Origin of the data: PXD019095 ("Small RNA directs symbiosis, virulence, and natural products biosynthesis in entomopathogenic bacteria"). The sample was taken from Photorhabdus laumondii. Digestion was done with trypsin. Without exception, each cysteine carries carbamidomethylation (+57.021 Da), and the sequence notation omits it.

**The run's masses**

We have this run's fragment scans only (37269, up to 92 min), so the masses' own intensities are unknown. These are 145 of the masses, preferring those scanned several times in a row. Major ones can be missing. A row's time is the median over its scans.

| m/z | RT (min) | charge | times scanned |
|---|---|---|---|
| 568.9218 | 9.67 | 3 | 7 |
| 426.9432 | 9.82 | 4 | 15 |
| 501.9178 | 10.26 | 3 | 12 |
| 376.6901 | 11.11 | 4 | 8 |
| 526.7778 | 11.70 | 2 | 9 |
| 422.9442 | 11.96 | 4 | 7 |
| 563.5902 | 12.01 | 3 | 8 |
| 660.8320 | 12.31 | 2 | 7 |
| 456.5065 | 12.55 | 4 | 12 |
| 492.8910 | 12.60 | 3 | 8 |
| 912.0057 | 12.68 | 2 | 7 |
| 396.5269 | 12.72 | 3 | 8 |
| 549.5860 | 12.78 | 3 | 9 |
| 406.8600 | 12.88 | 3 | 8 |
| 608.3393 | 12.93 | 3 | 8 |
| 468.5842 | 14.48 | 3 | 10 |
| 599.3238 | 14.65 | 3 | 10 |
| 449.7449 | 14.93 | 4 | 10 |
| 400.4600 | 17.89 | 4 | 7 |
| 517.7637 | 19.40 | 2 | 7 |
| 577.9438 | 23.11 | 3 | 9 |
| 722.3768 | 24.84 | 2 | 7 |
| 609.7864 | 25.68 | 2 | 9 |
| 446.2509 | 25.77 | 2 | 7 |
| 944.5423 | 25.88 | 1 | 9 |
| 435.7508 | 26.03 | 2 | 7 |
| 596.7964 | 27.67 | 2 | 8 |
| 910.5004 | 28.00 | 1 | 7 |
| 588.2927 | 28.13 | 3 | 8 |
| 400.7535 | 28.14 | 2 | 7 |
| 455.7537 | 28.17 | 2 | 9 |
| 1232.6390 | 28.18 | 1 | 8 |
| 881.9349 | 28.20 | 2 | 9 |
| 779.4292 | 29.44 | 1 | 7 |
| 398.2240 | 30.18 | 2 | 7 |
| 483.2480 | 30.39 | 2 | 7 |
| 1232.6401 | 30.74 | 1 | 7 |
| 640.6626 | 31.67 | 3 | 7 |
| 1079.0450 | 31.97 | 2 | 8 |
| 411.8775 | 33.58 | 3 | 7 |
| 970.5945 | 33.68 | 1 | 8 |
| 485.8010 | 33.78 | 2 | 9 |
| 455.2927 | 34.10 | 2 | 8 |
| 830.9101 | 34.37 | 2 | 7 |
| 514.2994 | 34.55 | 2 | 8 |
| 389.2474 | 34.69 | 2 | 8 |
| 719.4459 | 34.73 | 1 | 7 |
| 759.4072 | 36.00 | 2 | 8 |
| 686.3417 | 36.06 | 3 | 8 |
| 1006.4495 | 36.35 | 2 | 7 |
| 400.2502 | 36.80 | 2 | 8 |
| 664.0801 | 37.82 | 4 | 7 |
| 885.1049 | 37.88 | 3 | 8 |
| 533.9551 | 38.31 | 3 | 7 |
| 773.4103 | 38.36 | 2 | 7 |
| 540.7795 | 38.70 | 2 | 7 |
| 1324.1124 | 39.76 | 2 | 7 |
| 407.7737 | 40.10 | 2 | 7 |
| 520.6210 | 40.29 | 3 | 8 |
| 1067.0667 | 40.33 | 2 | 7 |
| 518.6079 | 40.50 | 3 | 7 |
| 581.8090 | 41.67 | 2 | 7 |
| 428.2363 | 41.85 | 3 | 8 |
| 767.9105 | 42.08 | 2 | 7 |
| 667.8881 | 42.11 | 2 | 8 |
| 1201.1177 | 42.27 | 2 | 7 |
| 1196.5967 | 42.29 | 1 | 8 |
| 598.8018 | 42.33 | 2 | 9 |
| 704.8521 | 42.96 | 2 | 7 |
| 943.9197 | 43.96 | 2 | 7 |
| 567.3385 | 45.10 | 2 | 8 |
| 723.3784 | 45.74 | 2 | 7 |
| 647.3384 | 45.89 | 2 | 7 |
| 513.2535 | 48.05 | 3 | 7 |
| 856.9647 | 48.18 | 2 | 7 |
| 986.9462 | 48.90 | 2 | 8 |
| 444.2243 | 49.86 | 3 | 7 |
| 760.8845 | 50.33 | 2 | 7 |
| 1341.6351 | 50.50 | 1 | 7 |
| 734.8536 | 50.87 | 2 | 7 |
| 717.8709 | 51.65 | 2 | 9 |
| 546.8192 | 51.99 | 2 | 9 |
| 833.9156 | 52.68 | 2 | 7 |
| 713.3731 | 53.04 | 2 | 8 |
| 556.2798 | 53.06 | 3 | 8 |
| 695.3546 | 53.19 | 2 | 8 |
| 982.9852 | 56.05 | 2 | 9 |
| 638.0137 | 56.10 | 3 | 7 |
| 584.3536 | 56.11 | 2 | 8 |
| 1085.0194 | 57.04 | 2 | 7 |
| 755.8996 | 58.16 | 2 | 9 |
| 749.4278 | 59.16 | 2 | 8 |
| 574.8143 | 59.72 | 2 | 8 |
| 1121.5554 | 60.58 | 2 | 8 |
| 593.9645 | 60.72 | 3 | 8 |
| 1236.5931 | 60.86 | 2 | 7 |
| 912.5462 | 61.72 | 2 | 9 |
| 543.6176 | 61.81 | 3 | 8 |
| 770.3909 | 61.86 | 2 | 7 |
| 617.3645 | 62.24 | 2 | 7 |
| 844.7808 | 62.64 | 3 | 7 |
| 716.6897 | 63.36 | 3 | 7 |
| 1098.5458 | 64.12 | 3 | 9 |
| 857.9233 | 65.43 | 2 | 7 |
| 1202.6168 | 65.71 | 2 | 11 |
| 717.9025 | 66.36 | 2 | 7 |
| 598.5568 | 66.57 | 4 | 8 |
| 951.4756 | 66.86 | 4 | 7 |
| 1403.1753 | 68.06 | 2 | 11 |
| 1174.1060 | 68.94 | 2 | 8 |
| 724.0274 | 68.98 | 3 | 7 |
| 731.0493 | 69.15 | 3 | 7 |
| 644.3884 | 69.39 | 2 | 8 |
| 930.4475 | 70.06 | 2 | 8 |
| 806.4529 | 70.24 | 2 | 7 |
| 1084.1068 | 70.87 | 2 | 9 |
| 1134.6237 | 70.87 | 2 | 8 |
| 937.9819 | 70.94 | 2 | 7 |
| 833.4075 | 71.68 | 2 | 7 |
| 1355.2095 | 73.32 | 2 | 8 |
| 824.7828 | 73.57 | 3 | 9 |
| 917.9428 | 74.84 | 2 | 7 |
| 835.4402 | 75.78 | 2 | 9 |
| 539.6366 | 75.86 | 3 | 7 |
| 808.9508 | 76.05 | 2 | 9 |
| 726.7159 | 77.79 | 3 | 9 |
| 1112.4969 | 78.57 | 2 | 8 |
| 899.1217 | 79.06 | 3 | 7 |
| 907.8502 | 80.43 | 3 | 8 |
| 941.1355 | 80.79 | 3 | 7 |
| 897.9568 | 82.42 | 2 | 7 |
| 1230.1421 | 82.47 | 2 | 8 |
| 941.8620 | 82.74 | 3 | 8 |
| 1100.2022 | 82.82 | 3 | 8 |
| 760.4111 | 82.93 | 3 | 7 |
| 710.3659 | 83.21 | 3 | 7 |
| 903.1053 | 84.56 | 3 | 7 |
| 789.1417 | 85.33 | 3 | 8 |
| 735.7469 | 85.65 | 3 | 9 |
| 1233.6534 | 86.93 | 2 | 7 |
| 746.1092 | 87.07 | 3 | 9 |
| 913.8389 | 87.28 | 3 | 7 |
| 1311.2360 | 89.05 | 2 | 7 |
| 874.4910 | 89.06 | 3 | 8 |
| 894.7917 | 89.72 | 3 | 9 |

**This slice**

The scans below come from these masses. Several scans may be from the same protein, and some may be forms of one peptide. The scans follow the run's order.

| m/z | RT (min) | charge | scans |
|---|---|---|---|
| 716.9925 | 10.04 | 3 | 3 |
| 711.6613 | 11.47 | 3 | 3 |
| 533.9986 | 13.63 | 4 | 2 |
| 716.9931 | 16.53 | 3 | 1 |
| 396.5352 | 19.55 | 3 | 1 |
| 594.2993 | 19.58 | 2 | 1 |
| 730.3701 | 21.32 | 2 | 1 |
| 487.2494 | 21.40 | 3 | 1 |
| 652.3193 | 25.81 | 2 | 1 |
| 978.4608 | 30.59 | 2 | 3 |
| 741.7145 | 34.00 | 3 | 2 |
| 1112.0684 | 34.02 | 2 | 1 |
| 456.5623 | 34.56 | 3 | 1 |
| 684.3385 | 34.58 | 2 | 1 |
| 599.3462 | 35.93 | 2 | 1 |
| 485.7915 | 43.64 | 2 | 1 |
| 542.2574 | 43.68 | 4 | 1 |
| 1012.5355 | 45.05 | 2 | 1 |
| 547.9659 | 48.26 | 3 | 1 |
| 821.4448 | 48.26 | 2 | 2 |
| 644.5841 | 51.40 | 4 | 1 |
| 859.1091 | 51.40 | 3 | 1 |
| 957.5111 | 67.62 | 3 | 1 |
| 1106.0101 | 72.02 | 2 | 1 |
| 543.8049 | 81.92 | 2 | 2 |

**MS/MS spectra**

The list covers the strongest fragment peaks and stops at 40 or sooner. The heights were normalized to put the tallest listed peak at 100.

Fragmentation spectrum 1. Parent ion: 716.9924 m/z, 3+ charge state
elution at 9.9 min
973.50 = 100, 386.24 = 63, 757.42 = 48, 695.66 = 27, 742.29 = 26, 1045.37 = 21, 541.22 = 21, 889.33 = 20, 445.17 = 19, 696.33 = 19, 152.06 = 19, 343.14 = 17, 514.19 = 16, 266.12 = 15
Match: HQQM(+15.99)SGGM(+15.99)SSLSEENKPAAK
Confidence in the match: probable
Runners-up: -
Source protein: Cell division protein FtsZ (ftsZ, A0A6L9JQG4)
Ions assigned: 386.24 y4; 757.42 y7; 973.50 y9; 266.12 b2; 541.22 b4; 343.14 b6++; 742.29 b7; 889.33 b8; 445.17 b8++; 695.66 precursor-CH4SO+++

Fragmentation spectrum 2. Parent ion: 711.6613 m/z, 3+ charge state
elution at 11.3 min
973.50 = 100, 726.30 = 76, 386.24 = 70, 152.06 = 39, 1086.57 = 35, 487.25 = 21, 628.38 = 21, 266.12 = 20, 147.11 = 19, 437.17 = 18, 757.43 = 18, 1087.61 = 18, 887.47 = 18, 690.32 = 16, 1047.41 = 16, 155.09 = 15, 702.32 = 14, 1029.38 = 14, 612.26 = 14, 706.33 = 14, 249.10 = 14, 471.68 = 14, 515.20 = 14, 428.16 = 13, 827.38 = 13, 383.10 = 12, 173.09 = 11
Against scan 1, this peptide measures about 15.99 Da lighter. The peaks in common include scan 1's b2, y4, y7 and y9. Shifted by that mass, divided by the ion's charge: scan 1's b7 to 726.30, b8++ to 437.17.
Match: HQQMSGGM(+15.99)SSLSEENKPAAK
Confidence in the match: probable
Runners-up: HQQM(+15.99)SGGMSSLSEENKPAAK (outside chance)
Source protein: Cell division protein FtsZ (ftsZ, A0A6L9JQG4)
Ions assigned for the first candidate: 147.11 y1; 386.24 y4; 628.38 y6; 757.43 y7; 973.50 y9; 487.25 y9++; 1086.57 y10; 266.12 b2; 612.26 b5; 726.30 b7; 437.17 b8++; 1047.41 b10; 249.10 b2-NH3; 428.16 b8-H2O++; 471.68 b9-H2O++; 1029.38 b10-H2O; 515.20 b10-H2O++; 690.32 precursor-CH4SO+++

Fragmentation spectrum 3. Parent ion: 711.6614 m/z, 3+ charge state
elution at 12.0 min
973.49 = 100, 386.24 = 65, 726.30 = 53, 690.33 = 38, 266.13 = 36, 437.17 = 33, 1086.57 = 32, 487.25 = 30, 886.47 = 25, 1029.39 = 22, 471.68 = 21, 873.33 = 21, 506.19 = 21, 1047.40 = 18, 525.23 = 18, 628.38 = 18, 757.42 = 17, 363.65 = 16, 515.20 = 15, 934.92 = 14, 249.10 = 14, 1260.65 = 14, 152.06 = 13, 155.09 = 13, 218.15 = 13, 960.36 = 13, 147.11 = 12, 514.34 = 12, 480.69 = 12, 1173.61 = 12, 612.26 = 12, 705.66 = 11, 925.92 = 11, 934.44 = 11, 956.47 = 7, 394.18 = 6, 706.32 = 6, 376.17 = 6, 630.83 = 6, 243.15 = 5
The same precursor as scan 2. Recurring here: that scan's b10, y1, y4, y6, y7, y9, y9++ and y10.
Match: HQQMSGGM(+15.99)SSLSEENKPAAK
Confidence in the match: secure
Runners-up: -
Source protein: Cell division protein FtsZ (ftsZ, A0A6L9JQG4)
Ions assigned: 147.11 y1; 218.15 y2; 386.24 y4; 514.34 y5; 628.38 y6; 757.42 y7; 886.47 y8; 973.49 y9; 487.25 y9++; 1086.57 y10; 1173.61 y11; 1260.65 y12; 630.83 y12++; 934.44 y18++; 266.13 b2; 394.18 b3; 525.23 b4; 612.26 b5; 726.30 b7; 363.65 b7++; 873.33 b8; 437.17 b8++; 960.36 b9; 480.69 b9++; 1047.40 b10; 956.47 y9-NH3; 925.92 y18-NH3++; 249.10 b2-NH3; 376.17 b3-H2O; 471.68 b9-H2O++; 1029.39 b10-H2O; 515.20 b10-H2O++; 690.33 precursor-CH4SO+++; 705.66 precursor-H2O+++; 243.15 internal-NK; 934.92 y18++ isotope

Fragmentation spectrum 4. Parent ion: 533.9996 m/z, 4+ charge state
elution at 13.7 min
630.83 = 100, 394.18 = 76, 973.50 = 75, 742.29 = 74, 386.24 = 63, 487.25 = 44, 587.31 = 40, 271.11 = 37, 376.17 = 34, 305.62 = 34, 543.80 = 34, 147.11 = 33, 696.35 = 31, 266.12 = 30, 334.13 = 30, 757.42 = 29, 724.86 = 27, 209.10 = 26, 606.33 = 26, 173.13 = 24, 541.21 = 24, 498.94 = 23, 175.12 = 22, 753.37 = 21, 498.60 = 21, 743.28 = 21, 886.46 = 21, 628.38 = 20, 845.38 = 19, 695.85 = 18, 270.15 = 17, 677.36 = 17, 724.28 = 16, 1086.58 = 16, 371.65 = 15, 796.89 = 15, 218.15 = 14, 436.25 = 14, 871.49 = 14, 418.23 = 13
The same neutral mass as scan 3, in a different charge state, but 2 min later. A modification may sit on another residue here, which would move the fragments between the two sites. Shared peaks include scan 3's y4, y6, y7, y8, y9, y9++, y10 and y12++.
Match: HQQM(+15.99)SGGMSSLSEENKPAAK
Confidence in the match: secure
Runners-up: -
Source protein: Cell division protein FtsZ (ftsZ, A0A6L9JQG4)
Ions assigned: 147.11 y1; 218.15 y2; 386.24 y4; 628.38 y6; 757.42 y7; 886.46 y8; 973.50 y9; 487.25 y9++; 1086.58 y10; 543.80 y10++; 587.31 y11++; 630.83 y12++; 696.35 y13++; 724.86 y14++; 753.37 y15++; 796.89 y16++; 266.12 b2; 394.18 b3; 541.21 b4; 271.11 b4++; 742.29 b7; 371.65 b7++; 376.17 b3-H2O; 305.62 b5-H2O++; 334.13 b6-H2O++; 724.28 b7-H2O

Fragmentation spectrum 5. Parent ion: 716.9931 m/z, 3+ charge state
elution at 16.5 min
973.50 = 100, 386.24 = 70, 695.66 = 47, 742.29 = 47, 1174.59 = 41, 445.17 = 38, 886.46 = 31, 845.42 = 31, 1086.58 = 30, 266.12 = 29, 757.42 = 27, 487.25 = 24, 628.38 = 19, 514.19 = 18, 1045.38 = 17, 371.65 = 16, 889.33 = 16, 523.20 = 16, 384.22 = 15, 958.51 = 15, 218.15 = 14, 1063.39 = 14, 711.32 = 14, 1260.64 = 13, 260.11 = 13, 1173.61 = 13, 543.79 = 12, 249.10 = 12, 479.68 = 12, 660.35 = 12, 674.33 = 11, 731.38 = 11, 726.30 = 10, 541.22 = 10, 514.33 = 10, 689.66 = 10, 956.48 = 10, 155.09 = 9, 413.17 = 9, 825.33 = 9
Same precursor as scan 1, but 7 min later. Recurring here: scan 1's b2, b4, b7, b8, b8++, y4, y7 and y9.
Match: HQQM(+15.99)SGGM(+15.99)SSLSEENKPAAK
Confidence in the match: secure
Runners-up: -
Source protein: Cell division protein FtsZ (ftsZ, A0A6L9JQG4)
Ions assigned: 218.15 y2; 386.24 y4; 514.33 y5; 628.38 y6; 757.42 y7; 886.46 y8; 973.50 y9; 487.25 y9++; 1086.58 y10; 543.79 y10++; 1173.61 y11; 1260.64 y12; 266.12 b2; 541.22 b4; 742.29 b7; 371.65 b7++; 889.33 b8; 445.17 b8++; 1063.39 b10; 956.48 y9-NH3; 249.10 b2-NH3; 825.33 b8-CH4SO; 479.68 b9-H2O++; 1045.38 b10-H2O; 695.66 precursor-CH4SO+++; 711.32 precursor-NH3+++
Another precursor seems to contribute: MQSEINASAQQAR/2 at m/z 717.34, with 260.11 b2; 660.35 y6; 731.38 y7; 845.42 y8; 958.51 y9; 1174.59 y11

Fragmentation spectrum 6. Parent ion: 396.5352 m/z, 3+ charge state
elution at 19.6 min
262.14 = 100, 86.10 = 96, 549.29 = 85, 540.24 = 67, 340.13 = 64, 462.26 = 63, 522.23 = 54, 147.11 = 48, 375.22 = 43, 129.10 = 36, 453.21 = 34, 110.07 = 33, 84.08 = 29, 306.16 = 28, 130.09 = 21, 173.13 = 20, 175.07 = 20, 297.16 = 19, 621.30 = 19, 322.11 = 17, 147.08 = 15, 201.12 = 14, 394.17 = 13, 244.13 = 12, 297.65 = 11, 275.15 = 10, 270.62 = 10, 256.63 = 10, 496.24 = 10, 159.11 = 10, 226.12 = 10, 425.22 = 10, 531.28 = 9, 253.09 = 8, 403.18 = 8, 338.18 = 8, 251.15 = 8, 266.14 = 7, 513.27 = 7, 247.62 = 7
Match: SDHISVSSIDK
Confidence in the match: secure
Runners-up: -
Source protein: 6-phosphogluconolactonase (pgl, Q7N6R1)
Ions assigned: 147.11 y1; 262.14 y2; 375.22 y3; 462.26 y4; 549.29 y5; 275.15 y5++; 340.13 b3; 453.21 b4; 540.24 b5; 270.62 b5++; 129.10 y1-H2O; 130.09 y1-NH3; 244.13 y2-H2O; 531.28 y5-H2O; 266.14 y5-H2O++; 322.11 b3-H2O; 522.23 b5-H2O; 621.30 b6-H2O; 175.07 a2; 425.22 a4; 173.13 internal-IS-CO; 201.12 internal-IS; 251.15 internal-HI; 253.09 internal-DH; 338.18 internal-HIS; 403.18 internal-SSID; 84.08 K-NH3 immonium; 86.10 L/I immonium; 110.07 H immonium

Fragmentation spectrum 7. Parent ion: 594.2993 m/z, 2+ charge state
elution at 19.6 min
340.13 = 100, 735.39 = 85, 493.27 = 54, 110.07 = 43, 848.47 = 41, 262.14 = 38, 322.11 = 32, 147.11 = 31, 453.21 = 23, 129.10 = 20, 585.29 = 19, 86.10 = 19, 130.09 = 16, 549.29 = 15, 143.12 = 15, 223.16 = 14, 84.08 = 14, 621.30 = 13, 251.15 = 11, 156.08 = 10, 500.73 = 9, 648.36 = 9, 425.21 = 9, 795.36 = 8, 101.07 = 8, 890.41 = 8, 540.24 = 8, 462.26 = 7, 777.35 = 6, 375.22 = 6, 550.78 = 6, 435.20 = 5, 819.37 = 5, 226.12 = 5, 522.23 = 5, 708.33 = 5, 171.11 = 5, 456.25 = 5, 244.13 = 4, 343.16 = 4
The same neutral mass as scan 6, at another charge and at about the same time. Shared peaks include scan 6's b3, b4, b5, y1, y2, y3, y4 and y5.
Match: SDHISVSSIDK
Confidence in the match: secure
Runners-up: -
Source protein: 6-phosphogluconolactonase (pgl, Q7N6R1)
Ions assigned: 147.11 y1; 262.14 y2; 375.22 y3; 462.26 y4; 549.29 y5; 648.36 y6; 735.39 y7; 848.47 y8; 493.27 y9++; 550.78 y10++; 340.13 b3; 453.21 b4; 540.24 b5; 129.10 y1-H2O; 130.09 y1-NH3; 244.13 y2-H2O; 322.11 b3-H2O; 435.20 b4-H2O; 522.23 b5-H2O; 621.30 b6-H2O; 708.33 b7-H2O; 795.36 b8-H2O; 425.21 a4; 585.29 precursor-H2O++; 223.16 internal-HI-CO; 251.15 internal-HI; 84.08 K-NH3 immonium; 86.10 L/I immonium; 110.07 H immonium

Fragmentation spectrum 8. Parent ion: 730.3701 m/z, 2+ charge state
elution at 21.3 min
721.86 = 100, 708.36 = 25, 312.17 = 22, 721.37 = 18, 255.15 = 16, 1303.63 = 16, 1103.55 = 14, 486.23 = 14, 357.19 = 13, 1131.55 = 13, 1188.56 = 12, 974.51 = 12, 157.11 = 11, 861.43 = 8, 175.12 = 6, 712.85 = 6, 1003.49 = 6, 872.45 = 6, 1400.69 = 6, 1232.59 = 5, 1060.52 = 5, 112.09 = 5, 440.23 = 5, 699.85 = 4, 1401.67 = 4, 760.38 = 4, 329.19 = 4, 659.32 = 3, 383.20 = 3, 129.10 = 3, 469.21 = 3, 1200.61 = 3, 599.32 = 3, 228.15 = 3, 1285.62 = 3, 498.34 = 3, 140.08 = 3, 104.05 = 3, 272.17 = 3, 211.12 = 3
Match: RAEEITTAMGAGPR
Confidence in the match: secure
Runners-up: -
Source protein: 6-phosphogluconolactonase (pgl, Q7N6R1)
Ions assigned: 175.12 y1; 272.17 y2; 329.19 y3; 659.32 y7; 760.38 y8; 861.43 y9; 974.51 y10; 1103.55 y11; 1232.59 y12; 1303.63 y13; 228.15 b2; 357.19 b3; 486.23 b4; 599.32 b5; 872.45 b8; 1003.49 b9; 1131.55 b11; 1188.56 b12; 1285.62 b13; 157.11 y1-H2O; 255.15 y2-NH3; 312.17 y3-NH3; 383.20 y4-NH3; 440.23 y5-NH3; 211.12 b2-NH3; 469.21 b4-NH3; 721.37 precursor-H2O++; 721.86 precursor-NH3++; 104.05 M immonium; 112.09 R-NH3 immonium

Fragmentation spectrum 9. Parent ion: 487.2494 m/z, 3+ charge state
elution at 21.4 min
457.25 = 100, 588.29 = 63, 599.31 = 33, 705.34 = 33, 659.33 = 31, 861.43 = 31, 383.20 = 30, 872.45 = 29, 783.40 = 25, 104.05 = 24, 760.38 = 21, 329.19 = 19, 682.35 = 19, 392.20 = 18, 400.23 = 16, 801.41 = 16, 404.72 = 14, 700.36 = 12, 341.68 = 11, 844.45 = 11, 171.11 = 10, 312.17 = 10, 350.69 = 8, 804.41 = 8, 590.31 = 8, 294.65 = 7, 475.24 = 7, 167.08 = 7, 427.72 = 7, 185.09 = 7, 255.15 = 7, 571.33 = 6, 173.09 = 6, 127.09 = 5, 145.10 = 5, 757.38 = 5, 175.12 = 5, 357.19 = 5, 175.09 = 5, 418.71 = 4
Same neutral mass as scan 8, at another charge and at about the same time. The peaks in common include that scan's b3, b5, b8, y1, y3, y7, y8 and y9.
Match: RAEEITTAMGAGPR
Confidence in the match: secure
Runners-up: -
Source protein: 6-phosphogluconolactonase (pgl, Q7N6R1)
Ions assigned: 175.12 y1; 329.19 y3; 400.23 y4; 457.25 y5; 588.29 y6; 294.65 y6++; 659.33 y7; 760.38 y8; 861.43 y9; 357.19 b3; 599.31 b5; 700.36 b6; 350.69 b6++; 801.41 b7; 872.45 b8; 255.15 y2-NH3; 312.17 y3-NH3; 682.35 b6-H2O; 341.68 b6-H2O++; 783.40 b7-H2O; 392.20 b7-H2O++; 427.72 b8-H2O++; 571.33 a5; 844.45 a8; 145.10 internal-TA-CO; 173.09 internal-TA; 104.05 M immonium

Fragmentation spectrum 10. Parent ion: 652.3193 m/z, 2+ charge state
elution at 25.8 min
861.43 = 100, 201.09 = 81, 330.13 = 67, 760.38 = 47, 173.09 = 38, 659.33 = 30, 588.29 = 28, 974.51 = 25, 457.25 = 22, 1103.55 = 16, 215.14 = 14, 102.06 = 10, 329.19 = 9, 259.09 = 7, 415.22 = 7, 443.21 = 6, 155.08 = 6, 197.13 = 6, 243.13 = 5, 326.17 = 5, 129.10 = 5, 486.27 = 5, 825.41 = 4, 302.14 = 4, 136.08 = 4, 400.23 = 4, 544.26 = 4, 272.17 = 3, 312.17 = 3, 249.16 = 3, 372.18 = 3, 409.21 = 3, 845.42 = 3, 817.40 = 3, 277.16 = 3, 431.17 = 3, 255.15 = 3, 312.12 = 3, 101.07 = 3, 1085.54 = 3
Relative to scan 8, this peptide measures about 156.10 Da lighter. Shared peaks include that scan's y2, y3, y7, y8, y9, y10 and y11. Moved by the same mass: that scan's b3 to 201.09 (b2 here), b4 to 330.13 (b3 here), b5 to 443.21 (b4 here).
Match: AEEITTAMGAGPR
Confidence in the match: secure
Runners-up: -
Source protein: 6-phosphogluconolactonase (pgl, Q7N6R1)
Ions assigned: 272.17 y2; 329.19 y3; 400.23 y4; 457.25 y5; 588.29 y6; 659.33 y7; 760.38 y8; 861.43 y9; 974.51 y10; 1103.55 y11; 201.09 b2; 330.13 b3; 443.21 b4; 544.26 b5; 255.15 y2-NH3; 312.17 y3-NH3; 372.18 y8-NH3++; 1085.54 y11-H2O; 312.12 b3-H2O; 173.09 a2; 302.14 a3; 415.22 a4; 155.08 internal-GP; 197.13 internal-IT-H2O; 215.14 internal-IT; 243.13 internal-EI; 259.09 internal-EE; 102.06 E immonium

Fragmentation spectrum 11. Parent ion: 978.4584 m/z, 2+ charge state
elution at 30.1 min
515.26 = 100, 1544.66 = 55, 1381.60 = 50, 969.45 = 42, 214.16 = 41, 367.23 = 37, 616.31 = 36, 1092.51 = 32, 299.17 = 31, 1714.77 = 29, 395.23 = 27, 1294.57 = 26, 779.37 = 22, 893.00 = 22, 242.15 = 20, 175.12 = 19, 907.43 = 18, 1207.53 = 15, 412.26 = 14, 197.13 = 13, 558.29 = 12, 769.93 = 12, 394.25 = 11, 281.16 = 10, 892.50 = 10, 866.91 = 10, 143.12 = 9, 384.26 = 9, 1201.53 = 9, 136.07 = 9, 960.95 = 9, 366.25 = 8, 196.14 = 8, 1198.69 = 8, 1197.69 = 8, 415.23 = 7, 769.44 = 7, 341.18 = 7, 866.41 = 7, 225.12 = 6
Match: none found

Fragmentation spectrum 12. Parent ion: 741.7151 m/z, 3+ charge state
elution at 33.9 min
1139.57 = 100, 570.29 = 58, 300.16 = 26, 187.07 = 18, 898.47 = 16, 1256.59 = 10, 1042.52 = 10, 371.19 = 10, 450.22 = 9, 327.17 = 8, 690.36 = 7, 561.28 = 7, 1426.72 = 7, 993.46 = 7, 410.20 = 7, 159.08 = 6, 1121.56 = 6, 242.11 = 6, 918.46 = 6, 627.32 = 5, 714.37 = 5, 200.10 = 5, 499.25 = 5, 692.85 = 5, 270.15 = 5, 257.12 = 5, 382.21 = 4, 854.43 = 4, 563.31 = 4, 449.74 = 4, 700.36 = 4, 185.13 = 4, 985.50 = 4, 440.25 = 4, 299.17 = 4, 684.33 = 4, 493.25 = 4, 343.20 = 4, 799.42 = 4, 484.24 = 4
Match: GELAQQGISSIPGSPTHISTDK
Confidence in the match: secure
Runners-up: -
Source protein: 6-phosphogluconolactonase (pgl, Q7N6R1)
Ions assigned: 450.22 y4; 563.31 y5; 700.36 y6; 898.47 y8; 449.74 y8++; 985.50 y9; 493.25 y9++; 1042.52 y10; 1139.57 y11; 570.29 y11++; 1426.72 y14; 187.07 b2; 300.16 b3; 371.19 b4; 499.25 b5; 627.32 b6; 684.33 b7; 484.24 y9-H2O++; 1121.56 y11-H2O; 561.28 y11-H2O++; 854.43 y17-NH3++; 918.46 y18-NH3++; 159.08 a2; 343.20 a4; 185.13 internal-LA; 200.10 internal-AQ; 242.11 internal-PGS; 257.12 internal-QQ; 299.17 internal-QGI

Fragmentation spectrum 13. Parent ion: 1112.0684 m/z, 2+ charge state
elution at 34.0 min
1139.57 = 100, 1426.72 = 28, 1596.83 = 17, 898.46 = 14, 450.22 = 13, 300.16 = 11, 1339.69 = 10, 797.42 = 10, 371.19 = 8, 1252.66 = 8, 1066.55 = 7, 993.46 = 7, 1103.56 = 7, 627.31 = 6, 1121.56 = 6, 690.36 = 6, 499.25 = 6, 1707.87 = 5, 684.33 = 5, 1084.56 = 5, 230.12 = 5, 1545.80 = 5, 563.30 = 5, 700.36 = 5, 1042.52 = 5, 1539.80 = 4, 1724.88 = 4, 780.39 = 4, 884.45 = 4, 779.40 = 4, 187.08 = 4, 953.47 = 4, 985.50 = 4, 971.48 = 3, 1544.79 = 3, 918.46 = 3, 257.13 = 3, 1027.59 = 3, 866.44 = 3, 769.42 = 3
The same neutral mass as scan 12, in a different charge state and at about the same time. Shared peaks include that scan's y4, y5, y6, y8, y9, y10, y11 and y14.
Match: GELAQQGISSIPGSPTHISTDK
Confidence in the match: secure
Runners-up: -
Source protein: 6-phosphogluconolactonase (pgl, Q7N6R1)
Ions assigned: 450.22 y4; 563.30 y5; 700.36 y6; 898.46 y8; 985.50 y9; 1042.52 y10; 1139.57 y11; 1252.66 y12; 1339.69 y13; 1426.72 y14; 1539.80 y15; 1596.83 y16; 1724.88 y17; 371.19 b4; 499.25 b5; 627.31 b6; 684.33 b7; 797.42 b8; 884.45 b9; 971.48 b10; 1084.56 b11; 1121.56 y11-H2O; 1707.87 y17-NH3; 918.46 y18-NH3++; 779.40 b8-H2O; 780.39 b8-NH3; 866.44 b9-H2O; 953.47 b10-H2O; 1066.55 b11-H2O; 769.42 a8; 1103.56 precursor-NH3++

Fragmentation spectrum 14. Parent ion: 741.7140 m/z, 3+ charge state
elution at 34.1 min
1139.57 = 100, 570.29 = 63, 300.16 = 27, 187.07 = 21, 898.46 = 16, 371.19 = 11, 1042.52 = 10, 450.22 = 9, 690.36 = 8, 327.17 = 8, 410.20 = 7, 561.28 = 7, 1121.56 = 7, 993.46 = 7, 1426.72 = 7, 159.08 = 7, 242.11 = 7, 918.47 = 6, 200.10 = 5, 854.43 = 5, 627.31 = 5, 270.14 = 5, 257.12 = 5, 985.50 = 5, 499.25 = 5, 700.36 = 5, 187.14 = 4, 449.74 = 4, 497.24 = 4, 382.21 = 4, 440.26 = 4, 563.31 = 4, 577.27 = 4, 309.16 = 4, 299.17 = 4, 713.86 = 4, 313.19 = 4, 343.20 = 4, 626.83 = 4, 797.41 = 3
The same neutral mass as scan 13, in a different charge state and at about the same time. The peaks in common include that scan's y4, y5, y6, y8, y9, y10, y11 and y14.
Match: GELAQQGISSIPGSPTHISTDK
Confidence in the match: secure
Runners-up: -
Source protein: 6-phosphogluconolactonase (pgl, Q7N6R1)
Ions assigned: 450.22 y4; 563.31 y5; 700.36 y6; 898.46 y8; 449.74 y8++; 985.50 y9; 1042.52 y10; 1139.57 y11; 570.29 y11++; 626.83 y12++; 1426.72 y14; 713.86 y14++; 187.07 b2; 300.16 b3; 371.19 b4; 499.25 b5; 627.31 b6; 797.41 b8; 1121.56 y11-H2O; 561.28 y11-H2O++; 854.43 y17-NH3++; 918.47 y18-NH3++; 159.08 a2; 343.20 a4; 200.10 internal-AQ; 242.11 internal-PGS; 257.12 internal-QQ; 299.17 internal-QGI; 313.19 internal-LAQ; 577.27 internal-PGSPTH

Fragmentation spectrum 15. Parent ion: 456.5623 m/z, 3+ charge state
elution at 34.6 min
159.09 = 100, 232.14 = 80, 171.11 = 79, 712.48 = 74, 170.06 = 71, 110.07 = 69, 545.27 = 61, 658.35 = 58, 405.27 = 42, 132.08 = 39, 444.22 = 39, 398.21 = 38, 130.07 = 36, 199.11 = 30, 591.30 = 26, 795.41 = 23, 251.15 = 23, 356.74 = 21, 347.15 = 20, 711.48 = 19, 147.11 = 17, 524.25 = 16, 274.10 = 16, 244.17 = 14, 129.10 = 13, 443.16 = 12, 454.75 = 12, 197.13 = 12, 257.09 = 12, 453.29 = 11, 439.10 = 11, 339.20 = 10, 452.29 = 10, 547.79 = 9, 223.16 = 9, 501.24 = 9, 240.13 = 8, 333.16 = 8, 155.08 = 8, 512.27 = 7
Match: WSADIHITPDGR
Confidence in the match: secure
Runners-up: -
Source protein: 6-phosphogluconolactonase (pgl, Q7N6R1)
Ions assigned: 232.14 y2; 444.22 y4; 545.27 y5; 658.35 y6; 795.41 y7; 398.21 y7++; 454.75 y8++; 512.27 y9++; 547.79 y10++; 591.30 y11++; 171.11 internal-TP-CO; 199.11 internal-TP; 223.16 internal-IH-CO; 251.15 internal-IH; 274.10 internal-SAD; 110.07 H immonium; 159.09 W immonium

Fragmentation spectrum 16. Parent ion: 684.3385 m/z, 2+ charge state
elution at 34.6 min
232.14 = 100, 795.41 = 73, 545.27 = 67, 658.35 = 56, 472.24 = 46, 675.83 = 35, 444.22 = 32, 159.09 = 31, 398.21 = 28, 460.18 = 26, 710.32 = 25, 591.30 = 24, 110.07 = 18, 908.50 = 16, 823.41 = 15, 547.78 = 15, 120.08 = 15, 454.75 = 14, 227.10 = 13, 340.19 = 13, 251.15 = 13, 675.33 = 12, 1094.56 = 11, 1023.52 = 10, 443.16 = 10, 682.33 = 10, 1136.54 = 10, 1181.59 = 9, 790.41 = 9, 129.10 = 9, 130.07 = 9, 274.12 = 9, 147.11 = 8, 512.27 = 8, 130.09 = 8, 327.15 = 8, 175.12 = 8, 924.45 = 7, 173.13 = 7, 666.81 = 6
The same neutral mass as scan 15, in a different charge state and at about the same time. The peaks in common include scan 15's y5, y6, y7, y7++, y8++, y9++, y10++ and y11++.
Match: WSADIHITPDGR
Confidence in the match: secure
Runners-up: -
Source protein: 6-phosphogluconolactonase (pgl, Q7N6R1)
Ions assigned: 175.12 y1; 232.14 y2; 444.22 y4; 545.27 y5; 658.35 y6; 795.41 y7; 398.21 y7++; 908.50 y8; 454.75 y8++; 1023.52 y9; 512.27 y9++; 1094.56 y10; 547.78 y10++; 1181.59 y11; 591.30 y11++; 274.12 b2; 460.18 b4; 710.32 b6; 823.41 b7; 924.45 b8; 1136.54 b10; 327.15 b3-H2O; 682.33 a6; 675.33 precursor-H2O++; 675.83 precursor-NH3++; 251.15 internal-IH; 110.07 H immonium; 159.09 W immonium

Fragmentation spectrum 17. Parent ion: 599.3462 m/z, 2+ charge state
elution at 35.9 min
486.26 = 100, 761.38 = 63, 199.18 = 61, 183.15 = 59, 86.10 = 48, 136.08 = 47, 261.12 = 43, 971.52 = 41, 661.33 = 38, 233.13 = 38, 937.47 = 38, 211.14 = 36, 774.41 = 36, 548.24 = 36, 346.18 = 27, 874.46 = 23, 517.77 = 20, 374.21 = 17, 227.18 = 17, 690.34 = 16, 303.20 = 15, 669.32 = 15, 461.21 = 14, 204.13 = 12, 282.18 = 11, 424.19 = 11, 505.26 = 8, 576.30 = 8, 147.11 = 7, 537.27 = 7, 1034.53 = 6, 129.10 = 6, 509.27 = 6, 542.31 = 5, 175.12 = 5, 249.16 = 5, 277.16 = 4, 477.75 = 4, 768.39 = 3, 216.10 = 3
Match: LIPLANASDVGK
Confidence in the match: secure
Runners-up: -
Source protein: Glucosamine-6-phosphate deaminase (nagB, Q7MB61)
Ions assigned: 147.11 y1; 204.13 y2; 303.20 y3; 505.26 y5; 576.30 y6; 690.34 y7; 761.38 y8; 874.46 y9; 971.52 y10; 486.26 y10++; 227.18 b2; 129.10 y1-H2O; 477.75 y10-NH3++; 199.18 a2; 183.15 internal-IP-CO; 211.14 internal-IP; 282.18 internal-PLA; 86.10 L/I immonium

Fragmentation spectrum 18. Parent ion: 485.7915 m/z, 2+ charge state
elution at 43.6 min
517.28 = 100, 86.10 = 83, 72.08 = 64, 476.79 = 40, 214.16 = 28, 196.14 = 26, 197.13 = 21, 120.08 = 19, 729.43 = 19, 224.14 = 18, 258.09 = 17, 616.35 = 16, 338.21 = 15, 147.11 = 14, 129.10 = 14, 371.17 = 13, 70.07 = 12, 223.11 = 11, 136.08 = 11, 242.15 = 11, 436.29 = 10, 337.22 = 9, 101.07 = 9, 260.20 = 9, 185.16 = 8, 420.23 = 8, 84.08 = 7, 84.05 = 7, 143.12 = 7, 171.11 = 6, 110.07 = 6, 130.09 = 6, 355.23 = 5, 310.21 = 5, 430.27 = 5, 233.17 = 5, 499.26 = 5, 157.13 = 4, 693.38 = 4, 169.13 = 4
Match: QLLVPCLK
Confidence in the match: secure
Runners-up: -
Source protein: 6-phosphogluconolactonase (pgl, Q7N6R1)
Ions assigned: 147.11 y1; 260.20 y2; 420.23 y3; 517.28 y4; 616.35 y5; 729.43 y6; 242.15 b2; 355.23 b3; 129.10 y1-H2O; 130.09 y1-NH3; 224.14 b2-H2O; 337.22 b3-H2O; 338.21 b3-NH3; 436.29 b4-H2O; 693.38 b6-H2O; 101.07 a1; 214.16 a2; 476.79 precursor-H2O++; 169.13 internal-VP-CO; 197.13 internal-VP; 258.09 internal-PC; 310.21 internal-LVP; 371.17 internal-PCL; 70.07 P immonium; 72.08 V immonium; 84.05 Q-NH3 immonium; 84.08 K-NH3 immonium; 86.10 L/I immonium

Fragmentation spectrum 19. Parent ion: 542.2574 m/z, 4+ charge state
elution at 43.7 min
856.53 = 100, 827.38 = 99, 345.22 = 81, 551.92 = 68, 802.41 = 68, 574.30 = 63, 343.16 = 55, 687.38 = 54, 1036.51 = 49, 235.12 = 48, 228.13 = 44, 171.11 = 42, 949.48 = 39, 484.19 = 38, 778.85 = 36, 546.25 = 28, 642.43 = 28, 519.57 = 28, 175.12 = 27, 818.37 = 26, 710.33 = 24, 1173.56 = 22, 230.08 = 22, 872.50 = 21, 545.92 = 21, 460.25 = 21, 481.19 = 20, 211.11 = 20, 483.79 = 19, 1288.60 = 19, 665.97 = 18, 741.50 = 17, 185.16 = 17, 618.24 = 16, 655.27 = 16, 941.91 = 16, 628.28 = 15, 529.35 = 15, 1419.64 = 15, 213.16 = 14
Match: no reliable match
A peptide near this m/z would explain some peaks: VQDVIQIIR/2 at m/z 542.33, with 175.12 y1; 228.13 b2; 343.16 b3; 529.35 y4; 642.43 y5; 741.50 y6; 856.53 y7

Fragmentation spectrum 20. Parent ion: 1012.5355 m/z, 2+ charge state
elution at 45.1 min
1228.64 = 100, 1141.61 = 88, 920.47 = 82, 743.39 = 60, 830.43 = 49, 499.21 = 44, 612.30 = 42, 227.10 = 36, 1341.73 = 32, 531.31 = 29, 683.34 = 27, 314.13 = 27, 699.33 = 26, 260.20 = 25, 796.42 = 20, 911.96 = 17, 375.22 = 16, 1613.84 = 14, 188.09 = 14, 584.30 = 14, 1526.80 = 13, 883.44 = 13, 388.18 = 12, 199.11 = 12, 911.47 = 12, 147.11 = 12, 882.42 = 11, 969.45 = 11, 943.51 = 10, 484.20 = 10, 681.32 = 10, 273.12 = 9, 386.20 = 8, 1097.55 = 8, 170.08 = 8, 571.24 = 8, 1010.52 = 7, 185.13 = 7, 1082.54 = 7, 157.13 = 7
Match: IAPESGQISPTLSPDGVDIK
Confidence in the match: secure
Runners-up: -
Source protein: Photorhabdus luminescens subsp. laumondii TTO1 complete genome segment 16/17 (plu4789, Q7MY99)
Ions assigned: 147.11 y1; 260.20 y2; 375.22 y3; 531.31 y5; 743.39 y7; 830.43 y8; 943.51 y9; 1141.61 y11; 1228.64 y12; 1341.73 y13; 1526.80 y15; 1613.84 y16; 920.47 y18++; 185.13 b2; 683.34 b7; 796.42 b8; 911.47 y18-H2O++; 911.96 y18-NH3++; 157.13 a2; 199.11 internal-PT; 227.10 internal-PE; 273.12 internal-SGQ; 314.13 internal-PES; 386.20 internal-SGQI; 484.20 internal-PDGVD; 499.21 internal-PESGQ; 612.30 internal-PESGQI

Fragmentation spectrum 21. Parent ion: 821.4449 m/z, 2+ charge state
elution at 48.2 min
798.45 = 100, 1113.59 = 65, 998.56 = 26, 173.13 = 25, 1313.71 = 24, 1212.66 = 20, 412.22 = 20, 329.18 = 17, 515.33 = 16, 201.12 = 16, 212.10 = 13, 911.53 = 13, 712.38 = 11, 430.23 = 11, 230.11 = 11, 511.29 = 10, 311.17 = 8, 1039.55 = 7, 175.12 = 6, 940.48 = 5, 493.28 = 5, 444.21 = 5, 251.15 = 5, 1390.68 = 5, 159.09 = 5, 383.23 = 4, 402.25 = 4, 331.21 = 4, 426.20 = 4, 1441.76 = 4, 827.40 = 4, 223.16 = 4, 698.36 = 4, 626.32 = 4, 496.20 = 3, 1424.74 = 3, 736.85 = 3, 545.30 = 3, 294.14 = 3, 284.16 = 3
Match: TVQTVDSLPADLAGVR
Confidence in the match: secure
Runners-up: -
Source protein: 6-phosphogluconolactonase (pgl, Q7N6R1)
Ions assigned: 175.12 y1; 331.21 y3; 402.25 y4; 515.33 y5; 798.45 y8; 911.53 y9; 998.56 y10; 1113.59 y11; 1212.66 y12; 1313.71 y13; 1441.76 y14; 201.12 b2; 329.18 b3; 430.23 b4; 1424.74 y14-NH3; 712.38 y14-H2O++; 311.17 b3-H2O; 412.22 b4-H2O; 511.29 b5-H2O; 626.32 b6-H2O; 173.13 a2; 212.10 internal-QT-H2O; 230.11 internal-QT; 444.21 internal-QTVD

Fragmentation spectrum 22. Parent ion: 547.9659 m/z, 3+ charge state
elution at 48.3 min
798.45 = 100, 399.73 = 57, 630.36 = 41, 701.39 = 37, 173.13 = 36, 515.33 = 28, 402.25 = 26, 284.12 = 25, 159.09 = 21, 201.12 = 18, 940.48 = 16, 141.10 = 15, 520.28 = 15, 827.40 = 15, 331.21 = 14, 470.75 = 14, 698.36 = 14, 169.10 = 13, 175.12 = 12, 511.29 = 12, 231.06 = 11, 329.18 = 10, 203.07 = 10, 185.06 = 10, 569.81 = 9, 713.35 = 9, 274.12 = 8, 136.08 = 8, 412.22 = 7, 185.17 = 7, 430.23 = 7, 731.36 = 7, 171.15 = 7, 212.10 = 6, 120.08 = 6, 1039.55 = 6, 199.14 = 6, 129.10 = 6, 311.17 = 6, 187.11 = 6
Same neutral mass as scan 21, in a different charge state and at about the same time. The peaks in common include that scan's b2, b3, b4, y1, y3, y4, y5 and y8.
Match: TVQTVDSLPADLAGVR
Confidence in the match: secure
Runners-up: -
Source protein: 6-phosphogluconolactonase (pgl, Q7N6R1)
Ions assigned: 175.12 y1; 331.21 y3; 402.25 y4; 515.33 y5; 630.36 y6; 701.39 y7; 798.45 y8; 399.73 y8++; 201.12 b2; 329.18 b3; 430.23 b4; 731.36 b7; 311.17 b3-H2O; 412.22 b4-H2O; 511.29 b5-H2O; 713.35 b7-H2O; 173.13 a2; 141.10 internal-PA-CO; 169.10 internal-PA; 185.06 internal-DS-H2O; 203.07 internal-DS; 284.12 internal-PAD

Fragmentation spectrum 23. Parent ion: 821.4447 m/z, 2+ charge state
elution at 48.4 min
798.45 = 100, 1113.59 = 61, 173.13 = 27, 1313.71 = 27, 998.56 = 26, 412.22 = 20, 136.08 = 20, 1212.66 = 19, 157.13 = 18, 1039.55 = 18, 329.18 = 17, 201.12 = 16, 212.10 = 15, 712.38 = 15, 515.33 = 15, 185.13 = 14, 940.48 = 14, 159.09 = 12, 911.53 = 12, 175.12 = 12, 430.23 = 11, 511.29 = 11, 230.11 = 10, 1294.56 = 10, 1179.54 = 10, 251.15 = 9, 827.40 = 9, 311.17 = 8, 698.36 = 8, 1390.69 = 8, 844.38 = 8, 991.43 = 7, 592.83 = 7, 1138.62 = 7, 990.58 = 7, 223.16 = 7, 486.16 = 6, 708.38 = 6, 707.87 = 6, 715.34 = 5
The same precursor as scan 21 and at about the same time. The peaks in common include scan 21's y1, y5, y8, y9, y10, y11, y12 and y13.
Match: TVQTVDSLPADLAGVR
Confidence in the match: secure
Runners-up: -
Source protein: 6-phosphogluconolactonase (pgl, Q7N6R1)
Ions assigned: 175.12 y1; 515.33 y5; 798.45 y8; 911.53 y9; 998.56 y10; 1113.59 y11; 1212.66 y12; 1313.71 y13; 201.12 b2; 329.18 b3; 430.23 b4; 712.38 y14-H2O++; 311.17 b3-H2O; 412.22 b4-H2O; 511.29 b5-H2O; 173.13 a2; 157.13 internal-LA-CO; 185.13 internal-LA; 212.10 internal-QT-H2O; 230.11 internal-QT

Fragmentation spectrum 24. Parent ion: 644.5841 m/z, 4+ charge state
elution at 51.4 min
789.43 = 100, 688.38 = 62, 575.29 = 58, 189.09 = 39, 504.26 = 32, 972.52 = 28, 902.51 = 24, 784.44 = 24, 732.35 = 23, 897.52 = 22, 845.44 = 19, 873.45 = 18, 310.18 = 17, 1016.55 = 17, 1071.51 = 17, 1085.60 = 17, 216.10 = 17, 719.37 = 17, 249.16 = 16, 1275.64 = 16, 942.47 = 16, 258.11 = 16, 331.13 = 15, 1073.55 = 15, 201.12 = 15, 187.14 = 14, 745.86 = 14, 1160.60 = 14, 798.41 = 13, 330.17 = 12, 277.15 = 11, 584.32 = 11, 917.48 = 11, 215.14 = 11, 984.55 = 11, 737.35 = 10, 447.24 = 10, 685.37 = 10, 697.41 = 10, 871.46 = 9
Match: TSSLISHFVISQDGSNLTLAGHYK
Confidence in the match: secure
Runners-up: -
Source protein: 6-phosphogluconolactonase (pgl, Q7N6R1)
Ions assigned: 310.18 y2; 447.24 y3; 504.26 y4; 575.29 y5; 688.38 y6; 789.43 y7; 902.51 y8; 1016.55 y9; 1160.60 y11; 1275.64 y12; 745.86 y14++; 189.09 b2; 873.45 b8; 972.52 b9; 1085.60 b10; 737.35 y14-NH3++; 258.11 b3-H2O; 201.12 internal-SL; 216.10 internal-SQ; 331.13 internal-SQD
Another precursor seems to contribute: LTDLLDEAIER/2 at m/z 644.34, with 215.14 b2; 330.17 b3; 732.35 y6; 845.44 y7; 1073.55 y9

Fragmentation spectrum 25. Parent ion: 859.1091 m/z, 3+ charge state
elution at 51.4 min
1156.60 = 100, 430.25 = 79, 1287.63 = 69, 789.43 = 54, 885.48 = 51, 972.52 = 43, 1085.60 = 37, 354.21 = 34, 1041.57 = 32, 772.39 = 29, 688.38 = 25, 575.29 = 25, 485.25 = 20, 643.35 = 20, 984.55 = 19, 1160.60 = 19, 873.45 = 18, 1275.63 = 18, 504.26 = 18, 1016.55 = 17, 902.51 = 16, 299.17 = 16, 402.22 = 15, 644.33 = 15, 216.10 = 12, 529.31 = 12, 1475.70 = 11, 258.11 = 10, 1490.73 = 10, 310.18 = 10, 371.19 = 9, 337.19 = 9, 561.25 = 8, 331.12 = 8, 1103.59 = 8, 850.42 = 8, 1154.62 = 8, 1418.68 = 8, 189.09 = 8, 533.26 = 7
Same neutral mass as scan 24, at another charge and at about the same time. Recurring here: scan 24's y4, y5, y6, y7, y8, y9, y11 and y12.
Match: TSSLISHFVISQDGSNLTLAGHYK
Confidence in the match: secure
Runners-up: -
Source protein: 6-phosphogluconolactonase (pgl, Q7N6R1)
Ions assigned: 310.18 y2; 504.26 y4; 575.29 y5; 688.38 y6; 789.43 y7; 902.51 y8; 1016.55 y9; 1103.59 y10; 1160.60 y11; 1275.63 y12; 1490.73 y14; 189.09 b2; 873.45 b8; 972.52 b9; 1085.60 b10; 772.39 y7-NH3; 885.48 y8-NH3; 258.11 b3-H2O; 371.19 b4-H2O; 1154.62 b11-H2O; 216.10 internal-SQ; 331.12 internal-SQD; 485.25 internal-ISHF

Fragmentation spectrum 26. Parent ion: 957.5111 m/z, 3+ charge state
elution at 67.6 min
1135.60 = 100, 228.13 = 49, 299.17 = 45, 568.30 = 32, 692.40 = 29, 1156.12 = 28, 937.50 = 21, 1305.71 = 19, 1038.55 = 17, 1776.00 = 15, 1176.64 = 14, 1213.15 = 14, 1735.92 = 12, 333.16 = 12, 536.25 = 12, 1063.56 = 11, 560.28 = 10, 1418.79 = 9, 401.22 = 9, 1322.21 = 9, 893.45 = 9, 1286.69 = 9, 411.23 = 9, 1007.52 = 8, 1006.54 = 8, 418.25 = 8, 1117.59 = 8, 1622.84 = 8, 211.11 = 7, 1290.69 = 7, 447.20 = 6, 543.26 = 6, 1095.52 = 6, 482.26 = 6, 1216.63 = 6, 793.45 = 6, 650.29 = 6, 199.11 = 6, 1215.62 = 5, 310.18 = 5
Match: INAFNPTAEHPFILGLPTGSTPLATYK
Confidence in the match: secure
Runners-up: -
Source protein: Glucosamine-6-phosphate deaminase (nagB, Q7MB61)
Ions assigned: 310.18 y2; 411.23 y3; 482.26 y4; 692.40 y6; 793.45 y7; 937.50 y9; 1038.55 y10; 1135.60 y11; 568.30 y11++; 1305.71 y13; 1418.79 y14; 1776.00 y17; 1156.12 y22++; 1213.15 y23++; 1322.21 y25++; 228.13 b2; 299.17 b3; 560.28 b5; 1095.52 b10; 1622.84 b15; 1735.92 b16; 1117.59 y11-H2O; 211.11 b2-NH3; 543.26 b5-NH3; 199.11 internal-PT; 333.16 internal-NAF; 447.20 internal-NAFN; 536.25 internal-PTAEH

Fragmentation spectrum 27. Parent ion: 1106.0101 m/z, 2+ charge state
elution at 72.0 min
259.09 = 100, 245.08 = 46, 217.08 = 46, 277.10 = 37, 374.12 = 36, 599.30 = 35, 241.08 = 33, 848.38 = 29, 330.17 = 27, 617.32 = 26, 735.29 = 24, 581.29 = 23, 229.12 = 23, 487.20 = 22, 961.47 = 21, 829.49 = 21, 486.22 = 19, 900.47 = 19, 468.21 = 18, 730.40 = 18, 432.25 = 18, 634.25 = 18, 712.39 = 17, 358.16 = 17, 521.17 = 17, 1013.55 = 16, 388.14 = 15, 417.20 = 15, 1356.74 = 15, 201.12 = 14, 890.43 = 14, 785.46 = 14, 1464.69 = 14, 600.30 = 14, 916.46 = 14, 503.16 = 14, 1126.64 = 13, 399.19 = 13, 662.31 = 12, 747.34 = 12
Match: no peptide assigned

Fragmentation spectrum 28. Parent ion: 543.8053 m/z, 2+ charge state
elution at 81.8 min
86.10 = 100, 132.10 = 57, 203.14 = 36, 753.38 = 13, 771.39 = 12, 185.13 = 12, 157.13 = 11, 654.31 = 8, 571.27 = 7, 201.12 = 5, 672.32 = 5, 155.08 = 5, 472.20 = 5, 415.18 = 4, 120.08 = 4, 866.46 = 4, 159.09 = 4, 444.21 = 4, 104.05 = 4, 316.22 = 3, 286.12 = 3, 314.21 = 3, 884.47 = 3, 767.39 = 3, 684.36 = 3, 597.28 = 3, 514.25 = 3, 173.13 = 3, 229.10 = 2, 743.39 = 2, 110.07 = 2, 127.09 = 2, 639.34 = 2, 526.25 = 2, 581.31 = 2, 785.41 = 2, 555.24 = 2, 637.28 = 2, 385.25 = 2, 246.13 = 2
Match: GPMWVTVLAL
Confidence in the match: secure
Runners-up: -
Source protein: 6-phosphogluconolactonase (pgl, Q7N6R1)
Ions assigned: 132.10 y1; 203.14 y2; 316.22 y3; 155.08 b2; 286.12 b3; 472.20 b4; 571.27 b5; 672.32 b6; 771.39 b7; 884.47 b8; 185.13 y2-H2O; 654.31 b6-H2O; 753.38 b7-H2O; 866.46 b8-H2O; 127.09 a2; 444.21 a4; 743.39 a7; 173.13 internal-VT-CO; 201.12 internal-VT; 229.10 internal-PM; 314.21 internal-TVL; 385.25 internal-TVLA; 415.18 internal-PMW; 514.25 internal-PMWV; 86.10 L/I immonium; 104.05 M immonium; 159.09 W immonium

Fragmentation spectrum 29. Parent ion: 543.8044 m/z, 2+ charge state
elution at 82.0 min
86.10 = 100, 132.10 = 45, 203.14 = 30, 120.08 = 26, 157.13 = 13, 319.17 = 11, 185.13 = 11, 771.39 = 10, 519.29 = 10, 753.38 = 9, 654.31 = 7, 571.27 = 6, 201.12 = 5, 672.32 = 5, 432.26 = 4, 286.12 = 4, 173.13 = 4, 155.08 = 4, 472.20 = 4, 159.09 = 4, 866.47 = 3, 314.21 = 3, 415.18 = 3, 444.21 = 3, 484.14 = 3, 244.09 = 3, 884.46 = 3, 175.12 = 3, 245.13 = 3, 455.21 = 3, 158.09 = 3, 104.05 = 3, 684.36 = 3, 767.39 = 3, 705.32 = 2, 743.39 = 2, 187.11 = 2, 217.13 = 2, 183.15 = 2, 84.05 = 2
The same precursor as scan 28 and at about the same time. Recurring here: that scan's b3, b4, b5, b6, b7, b8, y1 and y2.
Match: GPMWVTVLAL
Confidence in the match: secure
Runners-up: -
Source protein: 6-phosphogluconolactonase (pgl, Q7N6R1)
Ions assigned: 132.10 y1; 203.14 y2; 155.08 b2; 286.12 b3; 472.20 b4; 571.27 b5; 672.32 b6; 771.39 b7; 884.46 b8; 185.13 y2-H2O; 654.31 b6-H2O; 753.38 b7-H2O; 866.47 b8-H2O; 444.21 a4; 743.39 a7; 173.13 internal-VT-CO; 201.12 internal-VT; 314.21 internal-TVL; 415.18 internal-PMW; 86.10 L/I immonium; 104.05 M immonium; 159.09 W immonium

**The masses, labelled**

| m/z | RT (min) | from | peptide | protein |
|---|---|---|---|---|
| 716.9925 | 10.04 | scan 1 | HQQM(+15.99)SGGM(+15.99)SSLSEENKPAAK | ftsZ |
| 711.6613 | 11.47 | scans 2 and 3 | HQQMSGGM(+15.99)SSLSEENKPAAK | ftsZ |
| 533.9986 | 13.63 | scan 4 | HQQM(+15.99)SGGMSSLSEENKPAAK | ftsZ |
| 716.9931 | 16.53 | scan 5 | HQQM(+15.99)SGGM(+15.99)SSLSEENKPAAK | ftsZ |
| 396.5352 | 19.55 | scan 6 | SDHISVSSIDK | pgl |
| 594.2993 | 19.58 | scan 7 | SDHISVSSIDK | pgl |
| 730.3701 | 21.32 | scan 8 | RAEEITTAMGAGPR | pgl |
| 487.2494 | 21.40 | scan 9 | RAEEITTAMGAGPR | pgl |
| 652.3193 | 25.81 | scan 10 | AEEITTAMGAGPR | pgl |
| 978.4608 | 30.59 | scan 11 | unknown | - |
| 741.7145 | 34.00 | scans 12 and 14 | GELAQQGISSIPGSPTHISTDK | pgl |
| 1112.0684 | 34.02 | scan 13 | GELAQQGISSIPGSPTHISTDK | pgl |
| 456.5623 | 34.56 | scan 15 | WSADIHITPDGR | pgl |
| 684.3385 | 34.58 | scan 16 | WSADIHITPDGR | pgl |
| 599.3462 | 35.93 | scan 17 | LIPLANASDVGK | nagB |
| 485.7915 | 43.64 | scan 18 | QLLVPCLK | pgl |
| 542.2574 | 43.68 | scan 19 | unknown | - |
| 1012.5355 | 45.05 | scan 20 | IAPESGQISPTLSPDGVDIK | Photorhabdus luminescens subsp. laumondii TTO1 complete genome segment 16/17 (Q7MY99) |
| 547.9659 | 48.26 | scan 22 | TVQTVDSLPADLAGVR | pgl |
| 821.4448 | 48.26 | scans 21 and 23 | TVQTVDSLPADLAGVR | pgl |
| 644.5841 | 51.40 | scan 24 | TSSLISHFVISQDGSNLTLAGHYK | pgl |
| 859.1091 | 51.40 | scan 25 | TSSLISHFVISQDGSNLTLAGHYK | pgl |
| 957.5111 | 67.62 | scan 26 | INAFNPTAEHPFILGLPTGSTPLATYK | nagB |
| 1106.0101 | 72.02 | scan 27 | unknown | - |
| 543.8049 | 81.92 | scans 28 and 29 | GPMWVTVLAL | pgl |

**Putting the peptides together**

- Scans 6, 7, 8, 9, 10, 12, 13, 14, 15, 16, 18, 21, 22, 23, 24, 25, 28 and 29: 9 peptides of 6-phosphogluconolactonase (pgl, Q7N6R1). These scans cover residues 69-90, 140-147, 166-179, 211-238, 246-269, 293-303 and 319-328 of its 328 residues.
- Scans 17 and 26: 2 peptides of Glucosamine-6-phosphate deaminase (nagB, Q7MB61). These scans cover residues 3-14 and 24-50 of its 270 residues.